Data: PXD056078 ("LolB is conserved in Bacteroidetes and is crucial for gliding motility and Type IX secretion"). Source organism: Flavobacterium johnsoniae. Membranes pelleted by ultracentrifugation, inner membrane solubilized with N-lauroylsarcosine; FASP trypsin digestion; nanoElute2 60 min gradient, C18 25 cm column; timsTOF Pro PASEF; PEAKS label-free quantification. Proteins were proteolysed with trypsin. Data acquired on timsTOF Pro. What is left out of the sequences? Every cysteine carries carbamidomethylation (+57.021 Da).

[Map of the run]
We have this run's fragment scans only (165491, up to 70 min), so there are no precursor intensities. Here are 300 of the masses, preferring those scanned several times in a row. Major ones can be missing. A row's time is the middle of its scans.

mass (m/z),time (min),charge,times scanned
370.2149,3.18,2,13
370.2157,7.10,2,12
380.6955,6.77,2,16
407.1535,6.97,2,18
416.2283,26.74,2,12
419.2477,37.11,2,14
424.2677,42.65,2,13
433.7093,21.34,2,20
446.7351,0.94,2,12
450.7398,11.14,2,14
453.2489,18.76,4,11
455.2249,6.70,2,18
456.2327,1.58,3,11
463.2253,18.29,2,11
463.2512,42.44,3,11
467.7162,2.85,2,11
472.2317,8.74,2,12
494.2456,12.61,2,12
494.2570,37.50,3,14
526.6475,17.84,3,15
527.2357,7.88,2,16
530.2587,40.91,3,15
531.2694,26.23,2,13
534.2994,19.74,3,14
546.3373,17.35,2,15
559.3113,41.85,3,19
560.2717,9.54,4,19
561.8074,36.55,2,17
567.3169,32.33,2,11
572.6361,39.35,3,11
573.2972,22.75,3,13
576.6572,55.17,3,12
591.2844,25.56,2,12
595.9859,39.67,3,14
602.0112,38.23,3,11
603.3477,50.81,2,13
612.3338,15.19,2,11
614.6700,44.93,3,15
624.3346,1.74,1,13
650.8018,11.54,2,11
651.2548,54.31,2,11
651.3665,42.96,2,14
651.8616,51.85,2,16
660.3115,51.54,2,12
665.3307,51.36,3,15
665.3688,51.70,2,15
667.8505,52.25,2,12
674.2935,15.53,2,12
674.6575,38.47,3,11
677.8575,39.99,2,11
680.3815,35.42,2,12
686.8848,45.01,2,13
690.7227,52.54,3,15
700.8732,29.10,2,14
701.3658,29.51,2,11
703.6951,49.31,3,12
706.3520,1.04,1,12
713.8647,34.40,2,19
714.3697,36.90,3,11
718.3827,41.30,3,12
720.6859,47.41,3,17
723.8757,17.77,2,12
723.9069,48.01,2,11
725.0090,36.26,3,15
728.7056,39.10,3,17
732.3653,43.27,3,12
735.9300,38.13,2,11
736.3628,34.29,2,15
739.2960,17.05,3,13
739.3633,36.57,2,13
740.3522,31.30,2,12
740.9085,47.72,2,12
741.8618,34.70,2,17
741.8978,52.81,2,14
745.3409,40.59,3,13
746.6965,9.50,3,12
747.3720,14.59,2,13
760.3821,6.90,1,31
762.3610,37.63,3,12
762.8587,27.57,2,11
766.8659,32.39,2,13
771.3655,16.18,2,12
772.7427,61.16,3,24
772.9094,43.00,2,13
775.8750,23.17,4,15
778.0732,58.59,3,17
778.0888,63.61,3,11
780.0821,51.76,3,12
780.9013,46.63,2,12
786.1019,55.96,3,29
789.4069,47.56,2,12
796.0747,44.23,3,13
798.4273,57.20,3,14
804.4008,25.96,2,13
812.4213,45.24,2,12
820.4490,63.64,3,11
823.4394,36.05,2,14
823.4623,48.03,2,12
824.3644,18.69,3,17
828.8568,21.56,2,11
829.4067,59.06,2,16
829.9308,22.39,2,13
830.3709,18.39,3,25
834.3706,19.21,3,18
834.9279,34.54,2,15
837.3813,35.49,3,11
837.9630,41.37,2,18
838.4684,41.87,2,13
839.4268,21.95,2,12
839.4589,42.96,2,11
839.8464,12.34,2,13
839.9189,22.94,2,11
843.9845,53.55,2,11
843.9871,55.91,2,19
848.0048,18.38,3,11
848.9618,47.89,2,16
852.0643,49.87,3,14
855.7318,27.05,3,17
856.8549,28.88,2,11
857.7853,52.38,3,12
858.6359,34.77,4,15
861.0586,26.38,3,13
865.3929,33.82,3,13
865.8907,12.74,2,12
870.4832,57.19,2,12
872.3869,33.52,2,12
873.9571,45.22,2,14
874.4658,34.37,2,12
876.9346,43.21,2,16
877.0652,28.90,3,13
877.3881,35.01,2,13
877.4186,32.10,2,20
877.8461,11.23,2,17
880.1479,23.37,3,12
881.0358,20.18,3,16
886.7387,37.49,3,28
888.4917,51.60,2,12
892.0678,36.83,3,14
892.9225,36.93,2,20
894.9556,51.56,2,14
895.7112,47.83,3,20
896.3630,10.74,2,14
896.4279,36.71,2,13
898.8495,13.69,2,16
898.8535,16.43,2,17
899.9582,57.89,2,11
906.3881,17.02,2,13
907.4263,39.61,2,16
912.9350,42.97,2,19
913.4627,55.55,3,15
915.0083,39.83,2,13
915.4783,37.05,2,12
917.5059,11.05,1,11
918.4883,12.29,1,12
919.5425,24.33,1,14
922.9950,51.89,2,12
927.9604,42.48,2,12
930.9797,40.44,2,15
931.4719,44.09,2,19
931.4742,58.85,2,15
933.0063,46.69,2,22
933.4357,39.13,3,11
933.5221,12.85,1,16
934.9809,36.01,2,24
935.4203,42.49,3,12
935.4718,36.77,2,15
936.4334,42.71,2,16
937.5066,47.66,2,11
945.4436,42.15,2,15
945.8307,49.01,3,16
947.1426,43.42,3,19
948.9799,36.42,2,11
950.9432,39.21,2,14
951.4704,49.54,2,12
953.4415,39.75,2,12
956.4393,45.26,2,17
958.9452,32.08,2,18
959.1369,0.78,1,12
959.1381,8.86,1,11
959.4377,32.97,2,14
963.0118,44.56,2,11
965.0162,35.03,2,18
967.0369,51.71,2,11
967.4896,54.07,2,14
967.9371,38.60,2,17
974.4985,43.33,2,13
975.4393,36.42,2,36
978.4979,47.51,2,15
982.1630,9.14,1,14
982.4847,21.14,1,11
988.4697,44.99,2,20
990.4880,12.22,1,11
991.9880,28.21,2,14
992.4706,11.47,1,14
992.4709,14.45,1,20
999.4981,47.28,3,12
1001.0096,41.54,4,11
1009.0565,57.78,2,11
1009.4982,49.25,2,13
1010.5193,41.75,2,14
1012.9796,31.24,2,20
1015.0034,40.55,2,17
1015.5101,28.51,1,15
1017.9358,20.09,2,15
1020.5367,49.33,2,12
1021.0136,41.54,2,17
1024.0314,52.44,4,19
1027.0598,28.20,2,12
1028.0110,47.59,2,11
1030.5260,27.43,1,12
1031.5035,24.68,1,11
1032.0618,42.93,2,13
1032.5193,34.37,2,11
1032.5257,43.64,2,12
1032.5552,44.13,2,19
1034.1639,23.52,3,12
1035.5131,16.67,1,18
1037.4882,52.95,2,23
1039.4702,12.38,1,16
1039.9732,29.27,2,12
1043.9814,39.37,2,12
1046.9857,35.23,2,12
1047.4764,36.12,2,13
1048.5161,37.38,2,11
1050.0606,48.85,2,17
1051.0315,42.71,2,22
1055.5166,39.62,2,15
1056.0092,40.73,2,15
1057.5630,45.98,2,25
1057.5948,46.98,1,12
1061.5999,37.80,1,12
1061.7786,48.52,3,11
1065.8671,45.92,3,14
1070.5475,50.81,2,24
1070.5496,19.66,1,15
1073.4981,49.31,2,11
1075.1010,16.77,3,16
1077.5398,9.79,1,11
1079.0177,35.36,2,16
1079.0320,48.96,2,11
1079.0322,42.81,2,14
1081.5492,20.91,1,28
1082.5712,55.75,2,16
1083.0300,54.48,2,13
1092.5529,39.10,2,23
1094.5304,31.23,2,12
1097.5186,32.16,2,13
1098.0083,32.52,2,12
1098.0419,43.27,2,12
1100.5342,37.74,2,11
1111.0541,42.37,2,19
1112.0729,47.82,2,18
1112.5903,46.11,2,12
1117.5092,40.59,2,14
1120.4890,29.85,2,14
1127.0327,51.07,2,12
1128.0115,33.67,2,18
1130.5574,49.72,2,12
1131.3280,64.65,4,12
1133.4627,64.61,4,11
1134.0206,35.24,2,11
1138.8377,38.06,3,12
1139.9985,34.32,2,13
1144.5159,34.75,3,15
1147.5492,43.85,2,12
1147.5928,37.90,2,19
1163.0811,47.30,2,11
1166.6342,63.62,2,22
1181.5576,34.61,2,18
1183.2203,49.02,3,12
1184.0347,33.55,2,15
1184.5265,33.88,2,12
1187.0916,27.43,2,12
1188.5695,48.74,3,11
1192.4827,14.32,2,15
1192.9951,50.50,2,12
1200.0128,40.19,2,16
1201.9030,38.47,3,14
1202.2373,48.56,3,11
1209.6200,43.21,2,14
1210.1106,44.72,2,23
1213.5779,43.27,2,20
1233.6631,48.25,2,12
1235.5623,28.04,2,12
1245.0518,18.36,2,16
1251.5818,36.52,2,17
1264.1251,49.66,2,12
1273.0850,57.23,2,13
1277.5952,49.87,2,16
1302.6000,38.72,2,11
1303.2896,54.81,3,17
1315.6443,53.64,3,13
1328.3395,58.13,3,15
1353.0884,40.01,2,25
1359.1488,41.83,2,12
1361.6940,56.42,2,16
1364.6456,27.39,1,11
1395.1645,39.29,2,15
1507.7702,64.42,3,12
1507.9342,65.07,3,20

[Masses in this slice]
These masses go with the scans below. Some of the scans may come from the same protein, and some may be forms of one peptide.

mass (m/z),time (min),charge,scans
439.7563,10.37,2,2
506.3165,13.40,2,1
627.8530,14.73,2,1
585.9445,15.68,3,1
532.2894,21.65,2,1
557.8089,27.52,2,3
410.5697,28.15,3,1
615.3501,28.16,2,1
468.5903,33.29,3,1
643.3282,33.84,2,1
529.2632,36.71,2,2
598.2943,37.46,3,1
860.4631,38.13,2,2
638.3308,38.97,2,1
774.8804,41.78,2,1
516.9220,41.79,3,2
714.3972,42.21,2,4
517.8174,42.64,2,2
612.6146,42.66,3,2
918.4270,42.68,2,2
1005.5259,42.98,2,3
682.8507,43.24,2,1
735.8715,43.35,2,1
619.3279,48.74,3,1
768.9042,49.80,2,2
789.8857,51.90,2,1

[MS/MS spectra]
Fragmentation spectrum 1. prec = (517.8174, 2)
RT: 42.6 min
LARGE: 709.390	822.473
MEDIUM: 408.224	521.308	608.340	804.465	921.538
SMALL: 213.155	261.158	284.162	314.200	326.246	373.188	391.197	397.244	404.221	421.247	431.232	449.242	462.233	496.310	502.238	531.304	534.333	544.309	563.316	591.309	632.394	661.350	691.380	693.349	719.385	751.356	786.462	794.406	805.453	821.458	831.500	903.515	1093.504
Peak labels: 261.158: y2, 408.224: y3, 521.308: y4, 608.340: y5, 709.390: y6, 822.473: y7, 921.538: y8, 326.246: b3, 391.197: y3-NH3, 591.309: y5-NH3, 691.380: y6-H2O, 804.465: y7-H2O, 805.453: y7-NH3, 496.310: b5-H2O, 449.242: int(TSLF), 462.233: int(SLFN)
Proposed peptide: IVITSLFNK, 99%
From: Coenzyme F390 synthetase-like protein (Fjoh_1040, A5FL48)

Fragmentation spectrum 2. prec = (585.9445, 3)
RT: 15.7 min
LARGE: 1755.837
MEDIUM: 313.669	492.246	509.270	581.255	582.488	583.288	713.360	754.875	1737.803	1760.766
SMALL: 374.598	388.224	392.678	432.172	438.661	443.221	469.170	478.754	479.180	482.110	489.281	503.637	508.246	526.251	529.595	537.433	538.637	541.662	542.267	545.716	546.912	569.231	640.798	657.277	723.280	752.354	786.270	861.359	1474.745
Peak labels: nothing assigned
Proposed peptide: no reliable match

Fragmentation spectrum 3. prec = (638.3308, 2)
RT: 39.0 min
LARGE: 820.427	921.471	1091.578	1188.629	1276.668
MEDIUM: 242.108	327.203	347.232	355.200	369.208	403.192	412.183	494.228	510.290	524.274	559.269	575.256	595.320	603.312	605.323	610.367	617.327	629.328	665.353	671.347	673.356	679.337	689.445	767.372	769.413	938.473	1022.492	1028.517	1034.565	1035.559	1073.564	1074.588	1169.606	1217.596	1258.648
Peak labels: 347.232: y3, 510.290: y4, 673.356: y5, 820.427: y6, 921.471: y7, 1034.565: y8, 1091.578: y9, 1188.629: y10, 355.200: b4, 603.312: b6, 1028.517: b9, 1073.564: y9-H2O, 327.203: a4, 629.328: precursor-H2O++
Proposed peptide: SPGLTFYYVTK, 99%
From: Coenzyme F390 synthetase-like protein (Fjoh_1040, A5FL48)

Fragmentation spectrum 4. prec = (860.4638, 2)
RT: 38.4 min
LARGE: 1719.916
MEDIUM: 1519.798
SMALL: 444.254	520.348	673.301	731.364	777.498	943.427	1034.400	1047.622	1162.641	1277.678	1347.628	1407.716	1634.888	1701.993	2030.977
Peak labels: 520.348: y4, 777.498: y6, 1047.622: y9, 1162.641: y10, 1277.678: y11, 1519.798: y13, 673.301: b6, 943.427: b9, 1347.628: b12, 1719.916: precursor
Proposed peptide: SIIEDDGNVKEFIIK, 99%
From: Coenzyme F390 synthetase-like protein (Fjoh_1040, A5FL48)

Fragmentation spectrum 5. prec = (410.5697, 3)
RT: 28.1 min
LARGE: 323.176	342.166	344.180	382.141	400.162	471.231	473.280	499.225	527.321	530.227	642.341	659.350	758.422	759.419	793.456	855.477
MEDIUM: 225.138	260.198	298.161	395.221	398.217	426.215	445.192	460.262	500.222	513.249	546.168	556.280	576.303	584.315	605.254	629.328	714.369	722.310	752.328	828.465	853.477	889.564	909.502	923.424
Peak labels: 260.198: y2, 659.350: y5, 758.422: y6, 853.477: y7-H2O, 342.166: b3-NH3
Proposed peptide: KTEIVDFHLK, 90%
From: Coenzyme F390 synthetase-like protein (Fjoh_1040, A5FL48)

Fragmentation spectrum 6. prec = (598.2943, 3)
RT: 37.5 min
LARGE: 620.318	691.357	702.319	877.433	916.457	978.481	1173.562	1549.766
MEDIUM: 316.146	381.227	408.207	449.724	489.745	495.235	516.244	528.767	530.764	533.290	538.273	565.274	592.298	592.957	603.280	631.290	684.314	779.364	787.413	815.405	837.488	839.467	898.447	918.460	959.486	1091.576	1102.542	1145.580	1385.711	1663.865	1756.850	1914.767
Peak labels: 533.290: y4, 620.318: y5, 691.357: y6, 877.433: y7, 978.481: y8, 489.745: y8++, 1091.576: y9, 1549.766: y13, 631.290: b5, 316.146: b5++, 702.319: b6, 815.405: b7, 408.207: b7++, 916.457: b8, 1102.542: b9, 1173.562: b10, 603.280: y5-NH3, 1145.580: y10-NH3, 684.314: b6-H2O, 898.447: b8-H2O, 449.724: b8-H2O++, 787.413: a7, 592.298: precursor-H2O+++
Proposed peptide: DKYSHALTWASNIMR, 99%
From: Coenzyme F390 synthetase-like protein (Fjoh_1040, A5FL48)

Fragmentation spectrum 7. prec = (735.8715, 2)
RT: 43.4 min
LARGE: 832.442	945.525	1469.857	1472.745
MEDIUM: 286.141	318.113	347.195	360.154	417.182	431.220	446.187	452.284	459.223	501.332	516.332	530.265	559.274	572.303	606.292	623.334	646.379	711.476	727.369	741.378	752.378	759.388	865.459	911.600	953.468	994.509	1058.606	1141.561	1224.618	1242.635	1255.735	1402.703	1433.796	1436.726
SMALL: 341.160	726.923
Peak labels: 347.195: y3, 623.334: y5, 752.378: y6, 865.459: y7, 994.509: y8, 1141.561: y9, 1242.635: y10, 1224.618: y10-H2O, 459.223: b4-H2O, 727.369: precursor-NH3++
Proposed peptide: LDTFEIEYIAEK, 99%
From: Coenzyme F390 synthetase-like protein (Fjoh_1040, A5FL48)

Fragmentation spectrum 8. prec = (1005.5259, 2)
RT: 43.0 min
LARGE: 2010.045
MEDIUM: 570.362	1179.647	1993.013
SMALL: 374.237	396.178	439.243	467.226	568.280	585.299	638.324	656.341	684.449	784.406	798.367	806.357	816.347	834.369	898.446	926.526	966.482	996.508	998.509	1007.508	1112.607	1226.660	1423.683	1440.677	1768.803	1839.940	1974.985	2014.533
Peak labels: 374.237: y3, 570.362: y5, 926.526: y8, 1112.607: y9, 1226.660: y10, 1839.940: y17, 585.299: b7, 656.341: b8, 784.406: b9, 898.446: b10, 1440.677: b14, 467.226: b6-NH3, 568.280: b7-NH3, 638.324: b8-H2O, 1423.683: b14-NH3, 996.508: precursor-H2O++, 2010.045: precursor
Proposed peptide: GLAGNATAQNWENLPVLNK, 90%
From: Coenzyme F390 synthetase-like protein (Fjoh_1040, A5FL48)

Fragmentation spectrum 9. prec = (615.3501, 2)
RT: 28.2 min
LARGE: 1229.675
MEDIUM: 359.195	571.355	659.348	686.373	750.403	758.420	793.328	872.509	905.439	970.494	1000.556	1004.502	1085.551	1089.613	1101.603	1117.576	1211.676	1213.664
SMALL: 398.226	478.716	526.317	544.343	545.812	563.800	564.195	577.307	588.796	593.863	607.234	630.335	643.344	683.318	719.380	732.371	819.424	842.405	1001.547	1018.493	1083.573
Peak labels: 659.348: y5, 758.420: y6, 1000.556: y8, 1101.603: y9, 359.195: b3, 571.355: b5, 686.373: b6, 970.494: b8, 1083.573: b9, 526.317: y4-H2O
Proposed peptide: KTEIVDFHLK, 99%
From: Coenzyme F390 synthetase-like protein (Fjoh_1040, A5FL48)

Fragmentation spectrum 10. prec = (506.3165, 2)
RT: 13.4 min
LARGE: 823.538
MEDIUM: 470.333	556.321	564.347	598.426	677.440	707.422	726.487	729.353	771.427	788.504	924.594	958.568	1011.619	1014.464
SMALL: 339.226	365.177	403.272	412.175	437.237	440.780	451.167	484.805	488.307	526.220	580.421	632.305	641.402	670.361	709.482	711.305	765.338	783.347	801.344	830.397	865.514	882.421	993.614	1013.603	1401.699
Peak labels: 470.333: y4, 598.426: y5, 726.487: y6, 823.538: y7, 924.594: y8, 865.514: b8, 1011.619: precursor, 564.347: int(PQKPI)
Proposed peptide: STPQKPILK, 99%
From: Coenzyme F390 synthetase-like protein (Fjoh_1040, A5FL48)

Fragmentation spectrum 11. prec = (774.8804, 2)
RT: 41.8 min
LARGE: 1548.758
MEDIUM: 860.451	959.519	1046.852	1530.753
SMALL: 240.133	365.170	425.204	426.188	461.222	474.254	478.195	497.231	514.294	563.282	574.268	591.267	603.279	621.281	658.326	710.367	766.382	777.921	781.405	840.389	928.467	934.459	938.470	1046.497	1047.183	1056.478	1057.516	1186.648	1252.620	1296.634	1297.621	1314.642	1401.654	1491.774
Peak labels: 710.367: y6, 781.405: y7, 928.467: y8, 1057.516: y9, 1314.642: y11, 1401.654: y12, 621.281: b5, 658.326: b11++, 1296.634: y11-H2O, 603.279: b5-H2O, 1056.478: b9-NH3, 1297.621: b11-H2O, 766.382: precursor-NH3++
Proposed peptide: FSEKEFASFLESK, 99%
From: Coenzyme F390 synthetase-like protein (Fjoh_1040, A5FL48)

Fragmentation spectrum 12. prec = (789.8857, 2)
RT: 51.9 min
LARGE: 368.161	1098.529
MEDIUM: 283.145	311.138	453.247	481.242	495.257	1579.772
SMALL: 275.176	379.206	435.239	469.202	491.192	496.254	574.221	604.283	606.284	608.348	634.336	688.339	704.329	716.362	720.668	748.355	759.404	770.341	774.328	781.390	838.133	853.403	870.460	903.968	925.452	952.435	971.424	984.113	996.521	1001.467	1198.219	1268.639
Peak labels: 275.176: y2, 495.257: y4, 608.348: y5, 1001.467: y8, 1098.529: y9, 1268.639: y11, 716.362: y12++, 311.138: b2, 368.161: b3, 481.242: b4, 971.424: b8, 853.403: y7-NH3, 283.145: a2, 453.247: a4, 604.283: int(PMDFI)
Proposed peptide: FYGIPMDFIGYQK, 99%
From: Coenzyme F390 synthetase-like protein (Fjoh_1040, A5FL48)

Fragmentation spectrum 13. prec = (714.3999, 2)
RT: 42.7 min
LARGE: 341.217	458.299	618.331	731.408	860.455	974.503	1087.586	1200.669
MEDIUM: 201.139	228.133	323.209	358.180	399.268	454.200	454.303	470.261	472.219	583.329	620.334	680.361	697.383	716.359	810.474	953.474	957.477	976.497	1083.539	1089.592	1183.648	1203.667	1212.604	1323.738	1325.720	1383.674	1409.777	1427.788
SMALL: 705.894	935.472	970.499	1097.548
Peak labels: 458.299: y4, 618.331: y5, 731.408: y6, 860.455: y7, 974.503: y8, 1087.586: y9, 1200.669: y10, 228.133: b2, 341.217: b3, 454.303: b4, 697.383: b6, 810.474: b7, 970.499: b8, 957.477: y8-NH3, 1183.648: y10-NH3, 323.209: b3-H2O, 680.361: b6-NH3, 953.474: b8-NH3, 705.894: precursor-NH3++, 1427.788: precursor, 470.261: int(ILNE)
Proposed peptide: NIILNEICPTIK, 99%
From: Coenzyme F390 synthetase-like protein (Fjoh_1040, A5FL48)

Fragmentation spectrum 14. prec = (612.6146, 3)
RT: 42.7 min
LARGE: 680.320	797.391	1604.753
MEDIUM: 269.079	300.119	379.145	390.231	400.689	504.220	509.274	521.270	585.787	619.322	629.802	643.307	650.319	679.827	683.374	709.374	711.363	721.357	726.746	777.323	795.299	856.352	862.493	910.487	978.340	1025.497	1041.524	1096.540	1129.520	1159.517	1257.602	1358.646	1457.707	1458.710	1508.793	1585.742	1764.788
Peak labels: 390.231: y3, 521.270: y4, 650.319: y5, 797.391: y6, 910.487: y7, 1041.524: y8, 585.787: y9++, 1257.602: y10, 1358.646: y11, 679.827: y11++, 1457.707: y12, 1604.753: y13, 1764.788: y14, 379.145: b3, 777.323: b7-H2O, 1458.710: y12 isotope
Proposed peptide: ACFVTSEMLFEMDKK, 99%
From: Coenzyme F390 synthetase-like protein (Fjoh_1040, A5FL48)

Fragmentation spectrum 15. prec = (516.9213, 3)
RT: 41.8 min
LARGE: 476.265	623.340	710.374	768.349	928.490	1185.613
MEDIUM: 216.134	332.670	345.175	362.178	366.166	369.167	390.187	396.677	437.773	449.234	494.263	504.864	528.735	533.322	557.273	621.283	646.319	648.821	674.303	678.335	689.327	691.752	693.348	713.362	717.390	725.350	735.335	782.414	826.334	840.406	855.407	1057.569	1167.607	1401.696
Peak labels: 476.265: y4, 623.340: y5, 710.374: y6, 928.490: y8, 1185.613: y10, 1401.696: y12, 621.283: b5, 768.349: b6, 216.134: y2-H2O, 345.175: y3-H2O, 693.348: y6-NH3, 1167.607: y10-H2O, 648.821: y11-H2O++, 528.735: b9-NH3++
Proposed peptide: FSEKEFASFLESK, 99%
From: Coenzyme F390 synthetase-like protein (Fjoh_1040, A5FL48)

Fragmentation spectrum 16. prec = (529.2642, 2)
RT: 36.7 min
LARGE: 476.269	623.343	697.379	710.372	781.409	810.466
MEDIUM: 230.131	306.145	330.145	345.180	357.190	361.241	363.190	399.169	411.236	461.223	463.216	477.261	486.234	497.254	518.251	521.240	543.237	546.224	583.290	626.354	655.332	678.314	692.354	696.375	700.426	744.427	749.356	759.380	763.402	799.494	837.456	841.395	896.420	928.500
Compared with scan 15, this peptide measures about 491.23 Da lighter. The peaks in common include scan 15's y4, y5 and y6.
Peak labels: 363.190: y3, 476.269: y4, 623.343: y5, 710.372: y6, 781.409: y7, 345.180: y3-H2O, 692.354: y6-H2O, 763.402: y7-H2O, 330.145: b3-H2O, 306.145: int(FAS)
Proposed peptide: EFASFLESK, 99%
From: Coenzyme F390 synthetase-like protein (Fjoh_1040, A5FL48)

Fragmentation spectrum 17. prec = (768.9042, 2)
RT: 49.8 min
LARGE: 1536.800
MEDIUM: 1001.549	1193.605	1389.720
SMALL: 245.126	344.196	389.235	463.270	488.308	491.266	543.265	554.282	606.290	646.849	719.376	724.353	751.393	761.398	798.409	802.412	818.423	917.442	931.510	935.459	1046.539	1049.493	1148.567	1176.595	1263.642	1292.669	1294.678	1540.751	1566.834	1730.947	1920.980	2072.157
Peak labels: 389.235: y3, 488.308: y4, 818.423: y7, 931.510: y8, 1046.539: y9, 1193.605: y10, 1292.669: y11, 646.849: y11++, 1389.720: y12, 245.126: b2, 344.196: b3, 491.266: b4, 606.290: b5, 719.376: b6, 1049.493: b9, 1148.567: b10, 1176.595: y10-NH3, 463.270: a4, 1536.800: precursor
Proposed peptide: FPVFDLSNEVLEK, 99%
From: Coenzyme F390 synthetase-like protein (Fjoh_1040, A5FL48)

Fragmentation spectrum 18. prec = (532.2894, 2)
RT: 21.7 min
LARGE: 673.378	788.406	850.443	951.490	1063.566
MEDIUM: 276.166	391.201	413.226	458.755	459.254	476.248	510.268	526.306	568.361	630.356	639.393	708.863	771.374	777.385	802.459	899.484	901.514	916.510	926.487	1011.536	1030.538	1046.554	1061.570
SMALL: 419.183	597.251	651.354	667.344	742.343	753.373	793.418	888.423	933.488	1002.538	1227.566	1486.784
Peak labels: 413.226: y3, 526.306: y4, 673.378: y5, 788.406: y6, 916.510: y7, 458.755: y7++, 276.166: b2, 391.201: b3, 651.354: b5, 771.374: y6-NH3, 899.484: y7-NH3, 1063.566: precursor
Proposed peptide: FKDFLTHR, 99%
From: Coenzyme F390 synthetase-like protein (Fjoh_1040, A5FL48)

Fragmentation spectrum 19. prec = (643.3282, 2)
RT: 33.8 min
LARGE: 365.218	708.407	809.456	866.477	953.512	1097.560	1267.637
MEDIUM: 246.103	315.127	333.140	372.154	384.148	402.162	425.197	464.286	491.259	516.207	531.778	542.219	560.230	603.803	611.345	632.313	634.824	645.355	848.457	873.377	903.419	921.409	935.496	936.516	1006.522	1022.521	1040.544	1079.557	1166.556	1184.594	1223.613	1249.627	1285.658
Peak labels: 365.218: y3, 464.286: y4, 708.407: y6, 809.456: y7, 866.477: y8, 953.512: y9, 1040.544: y10, 1097.560: y11, 1184.594: y12, 333.140: b4, 935.496: y9-H2O, 1022.521: y10-H2O, 1079.557: y11-H2O, 315.127: b4-H2O, 402.162: b5-H2O, 560.230: b7-H2O, 903.419: b10-H2O
Proposed peptide: TSGSSGTPFVFAK, 99%
From: Coenzyme F390 synthetase-like protein (Fjoh_1040, A5FL48)

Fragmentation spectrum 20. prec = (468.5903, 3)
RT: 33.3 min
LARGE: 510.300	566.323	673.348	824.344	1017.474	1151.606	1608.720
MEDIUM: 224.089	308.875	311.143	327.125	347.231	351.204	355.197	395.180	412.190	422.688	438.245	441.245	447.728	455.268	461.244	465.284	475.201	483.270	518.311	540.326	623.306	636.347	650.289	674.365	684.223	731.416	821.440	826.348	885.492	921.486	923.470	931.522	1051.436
Against scan 3, the neutral mass is about 128.10 Da heavier. Recurring here: scan 3's y3, y4, y5 and y7. Moved by the same mass: that scan's b6 to 731.416 (b7 here).
Peak labels: 347.231: y3, 510.300: y4, 673.348: y5, 921.486: y7, 461.244: y7++, 731.416: b7, 465.284: b5-H2O, 566.323: b6-H2O, 412.190: int(TFY)
Proposed peptide: KSPGLTFYYVTK, 90%
From: Coenzyme F390 synthetase-like protein (Fjoh_1040, A5FL48)

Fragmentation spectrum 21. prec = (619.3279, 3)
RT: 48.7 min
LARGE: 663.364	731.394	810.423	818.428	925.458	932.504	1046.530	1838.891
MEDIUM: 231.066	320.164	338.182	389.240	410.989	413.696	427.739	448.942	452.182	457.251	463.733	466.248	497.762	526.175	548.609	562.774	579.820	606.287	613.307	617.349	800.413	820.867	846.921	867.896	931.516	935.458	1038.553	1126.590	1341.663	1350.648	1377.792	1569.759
Against scan 17, this peptide measures about 319.17 Da heavier. Shared peaks include that scan's y3, y7, y8 and y9. Shifted by that mass: that scan's b3 to 663.364 (b5 here), b4 to 810.423 (b6 here), b5 to 925.458 (b7 here), b6 to 1038.553 (b8 here).
Peak labels: 389.240: y3, 617.349: y5, 731.394: y6, 818.428: y7, 931.516: y8, 1046.530: y9, 663.364: b5, 810.423: b6, 925.458: b7, 1038.553: b8, 800.413: y7-H2O, 457.251: y8-H2O++, 1350.648: b11-H2O, 846.921: b14-NH3++
Proposed peptide: YRFPVFDLSNEVLEK, 99%
From: Coenzyme F390 synthetase-like protein (Fjoh_1040, A5FL48)

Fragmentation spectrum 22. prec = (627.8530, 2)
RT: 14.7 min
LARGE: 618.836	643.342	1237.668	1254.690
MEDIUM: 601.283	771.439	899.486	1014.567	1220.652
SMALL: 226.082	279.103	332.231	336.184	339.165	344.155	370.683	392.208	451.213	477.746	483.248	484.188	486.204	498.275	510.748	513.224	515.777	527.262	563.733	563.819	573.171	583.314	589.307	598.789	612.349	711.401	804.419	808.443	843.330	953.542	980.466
Peak labels: 643.342: y5, 771.439: y6, 899.486: y7, 563.819: y9++, 612.349: b5, 498.275: y8-NH3++, 226.082: b2-NH3, 339.165: b3-NH3, 618.836: precursor-H2O++, 1254.690: precursor
Proposed peptide: QNLQKPLEER, 90%
From: Coenzyme F390 synthetase-like protein (Fjoh_1040, A5FL48)

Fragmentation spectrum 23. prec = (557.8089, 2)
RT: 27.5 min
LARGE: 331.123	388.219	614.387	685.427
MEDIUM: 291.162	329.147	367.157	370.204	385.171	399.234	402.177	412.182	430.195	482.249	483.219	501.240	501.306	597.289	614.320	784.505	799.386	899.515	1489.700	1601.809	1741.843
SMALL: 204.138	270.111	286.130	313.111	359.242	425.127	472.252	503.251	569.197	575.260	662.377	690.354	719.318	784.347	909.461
Peak labels: 204.138: y2, 291.162: y3, 388.219: y4, 501.306: y5, 614.387: y6, 685.427: y7, 784.505: y8, 899.515: y9, 331.123: b3, 430.195: b4, 501.240: b5, 614.320: b6, 370.204: y4-H2O, 313.111: b3-H2O, 412.182: b4-H2O, 483.219: b5-H2O, 597.289: b6-NH3, 329.147: int(NDV)
Proposed peptide: TNDVAILPSGK, 99%
From: Coenzyme F390 synthetase-like protein (Fjoh_1040, A5FL48)

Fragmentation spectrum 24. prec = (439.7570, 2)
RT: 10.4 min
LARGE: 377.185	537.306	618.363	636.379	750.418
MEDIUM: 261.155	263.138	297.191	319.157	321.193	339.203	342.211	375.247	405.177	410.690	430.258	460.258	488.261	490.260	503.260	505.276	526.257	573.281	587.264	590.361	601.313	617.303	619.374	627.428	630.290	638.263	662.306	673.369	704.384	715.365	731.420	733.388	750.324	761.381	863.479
Peak labels: 261.155: y2, 537.306: y4, 636.379: y5, 750.418: y6, 342.211: b3, 505.276: b4, 618.363: b5, 733.388: y6-NH3, 715.365: b6-NH3, 263.138: int(VY), 377.185: int(NVY)
Proposed peptide: KNVYLNK, 95%
From: Coenzyme F390 synthetase-like protein (Fjoh_1040, A5FL48)

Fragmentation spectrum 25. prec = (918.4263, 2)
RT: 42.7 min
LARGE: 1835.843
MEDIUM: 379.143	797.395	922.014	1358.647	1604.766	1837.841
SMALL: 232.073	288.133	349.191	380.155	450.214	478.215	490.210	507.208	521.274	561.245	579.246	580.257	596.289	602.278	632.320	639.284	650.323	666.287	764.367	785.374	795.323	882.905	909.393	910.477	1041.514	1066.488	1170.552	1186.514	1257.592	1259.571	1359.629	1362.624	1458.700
The same neutral mass as scan 14, at another charge and at about the same time. Recurring here: that scan's y4, y5, y6, y7, y8, y10, y11 and y13.
Peak labels: 521.274: y4, 650.323: y5, 797.395: y6, 910.477: y7, 1041.514: y8, 1170.552: y9, 1257.592: y10, 1358.647: y11, 1604.766: y13, 882.905: y14++, 232.073: b2, 379.143: b3, 478.215: b4, 666.287: b6, 795.323: b7, 1186.514: b10, 561.245: b5-H2O, 450.214: a4, 1835.843: precursor
Proposed peptide: ACFVTSEMLFEMDKK, 99%
From: Coenzyme F390 synthetase-like protein (Fjoh_1040, A5FL48)

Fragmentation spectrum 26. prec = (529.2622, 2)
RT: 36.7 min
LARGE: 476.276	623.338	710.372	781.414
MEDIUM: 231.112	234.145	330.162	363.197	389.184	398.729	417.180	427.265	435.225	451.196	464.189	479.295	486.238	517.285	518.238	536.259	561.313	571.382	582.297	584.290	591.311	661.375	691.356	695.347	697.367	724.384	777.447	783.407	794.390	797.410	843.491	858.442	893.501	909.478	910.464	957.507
The same precursor as scan 16 and at about the same time. The peaks in common include scan 16's y4, y5, y6 and y7.
Peak labels: 234.145: y2, 476.276: y4, 623.338: y5, 710.372: y6, 781.414: y7, 695.347: b6, 910.464: y8-H2O, 417.180: b4-H2O
Proposed peptide: EFASFLESK, 99%
From: Coenzyme F390 synthetase-like protein (Fjoh_1040, A5FL48)

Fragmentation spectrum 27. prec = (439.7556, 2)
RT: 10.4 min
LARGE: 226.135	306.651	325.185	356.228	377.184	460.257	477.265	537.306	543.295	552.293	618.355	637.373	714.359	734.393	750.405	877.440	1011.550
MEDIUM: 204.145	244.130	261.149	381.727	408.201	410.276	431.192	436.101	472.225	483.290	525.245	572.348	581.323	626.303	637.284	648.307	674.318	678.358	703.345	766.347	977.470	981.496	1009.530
The same precursor as scan 24 and at about the same time. The peaks in common include scan 24's b5, y4 and y6.
Peak labels: 537.306: y4, 750.405: y6, 618.355: b5, 244.130: y2-NH3, 356.228: y3-H2O, 325.185: b3-NH3, 377.184: int(NVY)
Proposed peptide: KNVYLNK, 85%
From: Coenzyme F390 synthetase-like protein (Fjoh_1040, A5FL48)

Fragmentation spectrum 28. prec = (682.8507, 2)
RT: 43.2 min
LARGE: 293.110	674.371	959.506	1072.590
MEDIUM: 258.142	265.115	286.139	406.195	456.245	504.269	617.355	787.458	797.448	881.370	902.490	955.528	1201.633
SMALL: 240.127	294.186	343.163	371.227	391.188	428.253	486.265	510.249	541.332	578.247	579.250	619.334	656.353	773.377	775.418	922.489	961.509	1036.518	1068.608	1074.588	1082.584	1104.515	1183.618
Peak labels: 391.188: y3, 504.269: y4, 617.355: y5, 674.371: y6, 787.458: y7, 902.490: y8, 959.506: y9, 1072.590: y10, 1201.633: y11, 293.110: b2, 406.195: b3, 578.247: b5, 258.142: y2-H2O, 486.265: y4-H2O, 656.353: y6-H2O, 1183.618: y11-H2O, 265.115: a2, 286.139: int(IGD), 343.163: int(GDIG)
Proposed peptide: YEIGDIGILDEK, 99%
From: Coenzyme F390 synthetase-like protein (Fjoh_1040, A5FL48)

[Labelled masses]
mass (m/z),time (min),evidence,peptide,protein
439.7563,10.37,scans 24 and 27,KNVYLNK,Coenzyme F390 synthetase-like protein (A5FL48)
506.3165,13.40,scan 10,STPQKPILK,Coenzyme F390 synthetase-like protein (A5FL48)
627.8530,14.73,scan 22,QNLQKPLEER,Coenzyme F390 synthetase-like protein (A5FL48)
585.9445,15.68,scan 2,no label,-
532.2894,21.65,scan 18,FKDFLTHR,Coenzyme F390 synthetase-like protein (A5FL48)
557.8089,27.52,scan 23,TNDVAILPSGK,Coenzyme F390 synthetase-like protein (A5FL48)
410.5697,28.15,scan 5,KTEIVDFHLK,Coenzyme F390 synthetase-like protein (A5FL48)
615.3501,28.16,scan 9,KTEIVDFHLK,Coenzyme F390 synthetase-like protein (A5FL48)
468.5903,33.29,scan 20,KSPGLTFYYVTK,Coenzyme F390 synthetase-like protein (A5FL48)
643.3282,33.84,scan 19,TSGSSGTPFVFAK,Coenzyme F390 synthetase-like protein (A5FL48)
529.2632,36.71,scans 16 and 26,EFASFLESK,Coenzyme F390 synthetase-like protein (A5FL48)
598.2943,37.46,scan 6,DKYSHALTWASNIMR,Coenzyme F390 synthetase-like protein (A5FL48)
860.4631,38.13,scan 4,SIIEDDGNVKEFIIK,Coenzyme F390 synthetase-like protein (A5FL48)
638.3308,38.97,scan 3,SPGLTFYYVTK,Coenzyme F390 synthetase-like protein (A5FL48)
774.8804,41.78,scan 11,FSEKEFASFLESK,Coenzyme F390 synthetase-like protein (A5FL48)
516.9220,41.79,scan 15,FSEKEFASFLESK,Coenzyme F390 synthetase-like protein (A5FL48)
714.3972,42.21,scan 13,NIILNEICPTIK,Coenzyme F390 synthetase-like protein (A5FL48)
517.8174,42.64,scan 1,IVITSLFNK,Coenzyme F390 synthetase-like protein (A5FL48)
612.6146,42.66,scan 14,ACFVTSEMLFEMDKK,Coenzyme F390 synthetase-like protein (A5FL48)
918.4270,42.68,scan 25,ACFVTSEMLFEMDKK,Coenzyme F390 synthetase-like protein (A5FL48)
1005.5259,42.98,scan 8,GLAGNATAQNWENLPVLNK,Coenzyme F390 synthetase-like protein (A5FL48)
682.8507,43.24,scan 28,YEIGDIGILDEK,Coenzyme F390 synthetase-like protein (A5FL48)
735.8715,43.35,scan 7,LDTFEIEYIAEK,Coenzyme F390 synthetase-like protein (A5FL48)
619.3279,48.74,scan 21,YRFPVFDLSNEVLEK,Coenzyme F390 synthetase-like protein (A5FL48)
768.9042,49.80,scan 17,FPVFDLSNEVLEK,Coenzyme F390 synthetase-like protein (A5FL48)
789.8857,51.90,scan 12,FYGIPMDFIGYQK,Coenzyme F390 synthetase-like protein (A5FL48)

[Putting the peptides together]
- Scans 1, 3, 4, 5, 6, 7, 8, 9, 10, 11, 12, 13, 14, 15, 16, 17, 18, 19, 20, 21, 22, 23, 24, 25, 26, 27 and 28: 22 peptides of Coenzyme F390 synthetase-like protein (Fjoh_1040, A5FL48). These scans cover residues 29-51, 58-86, 94-128, 144-156, 159-181, 212-238, 296-304, 311-331, 337-374 and 378-389 of its 436 residues.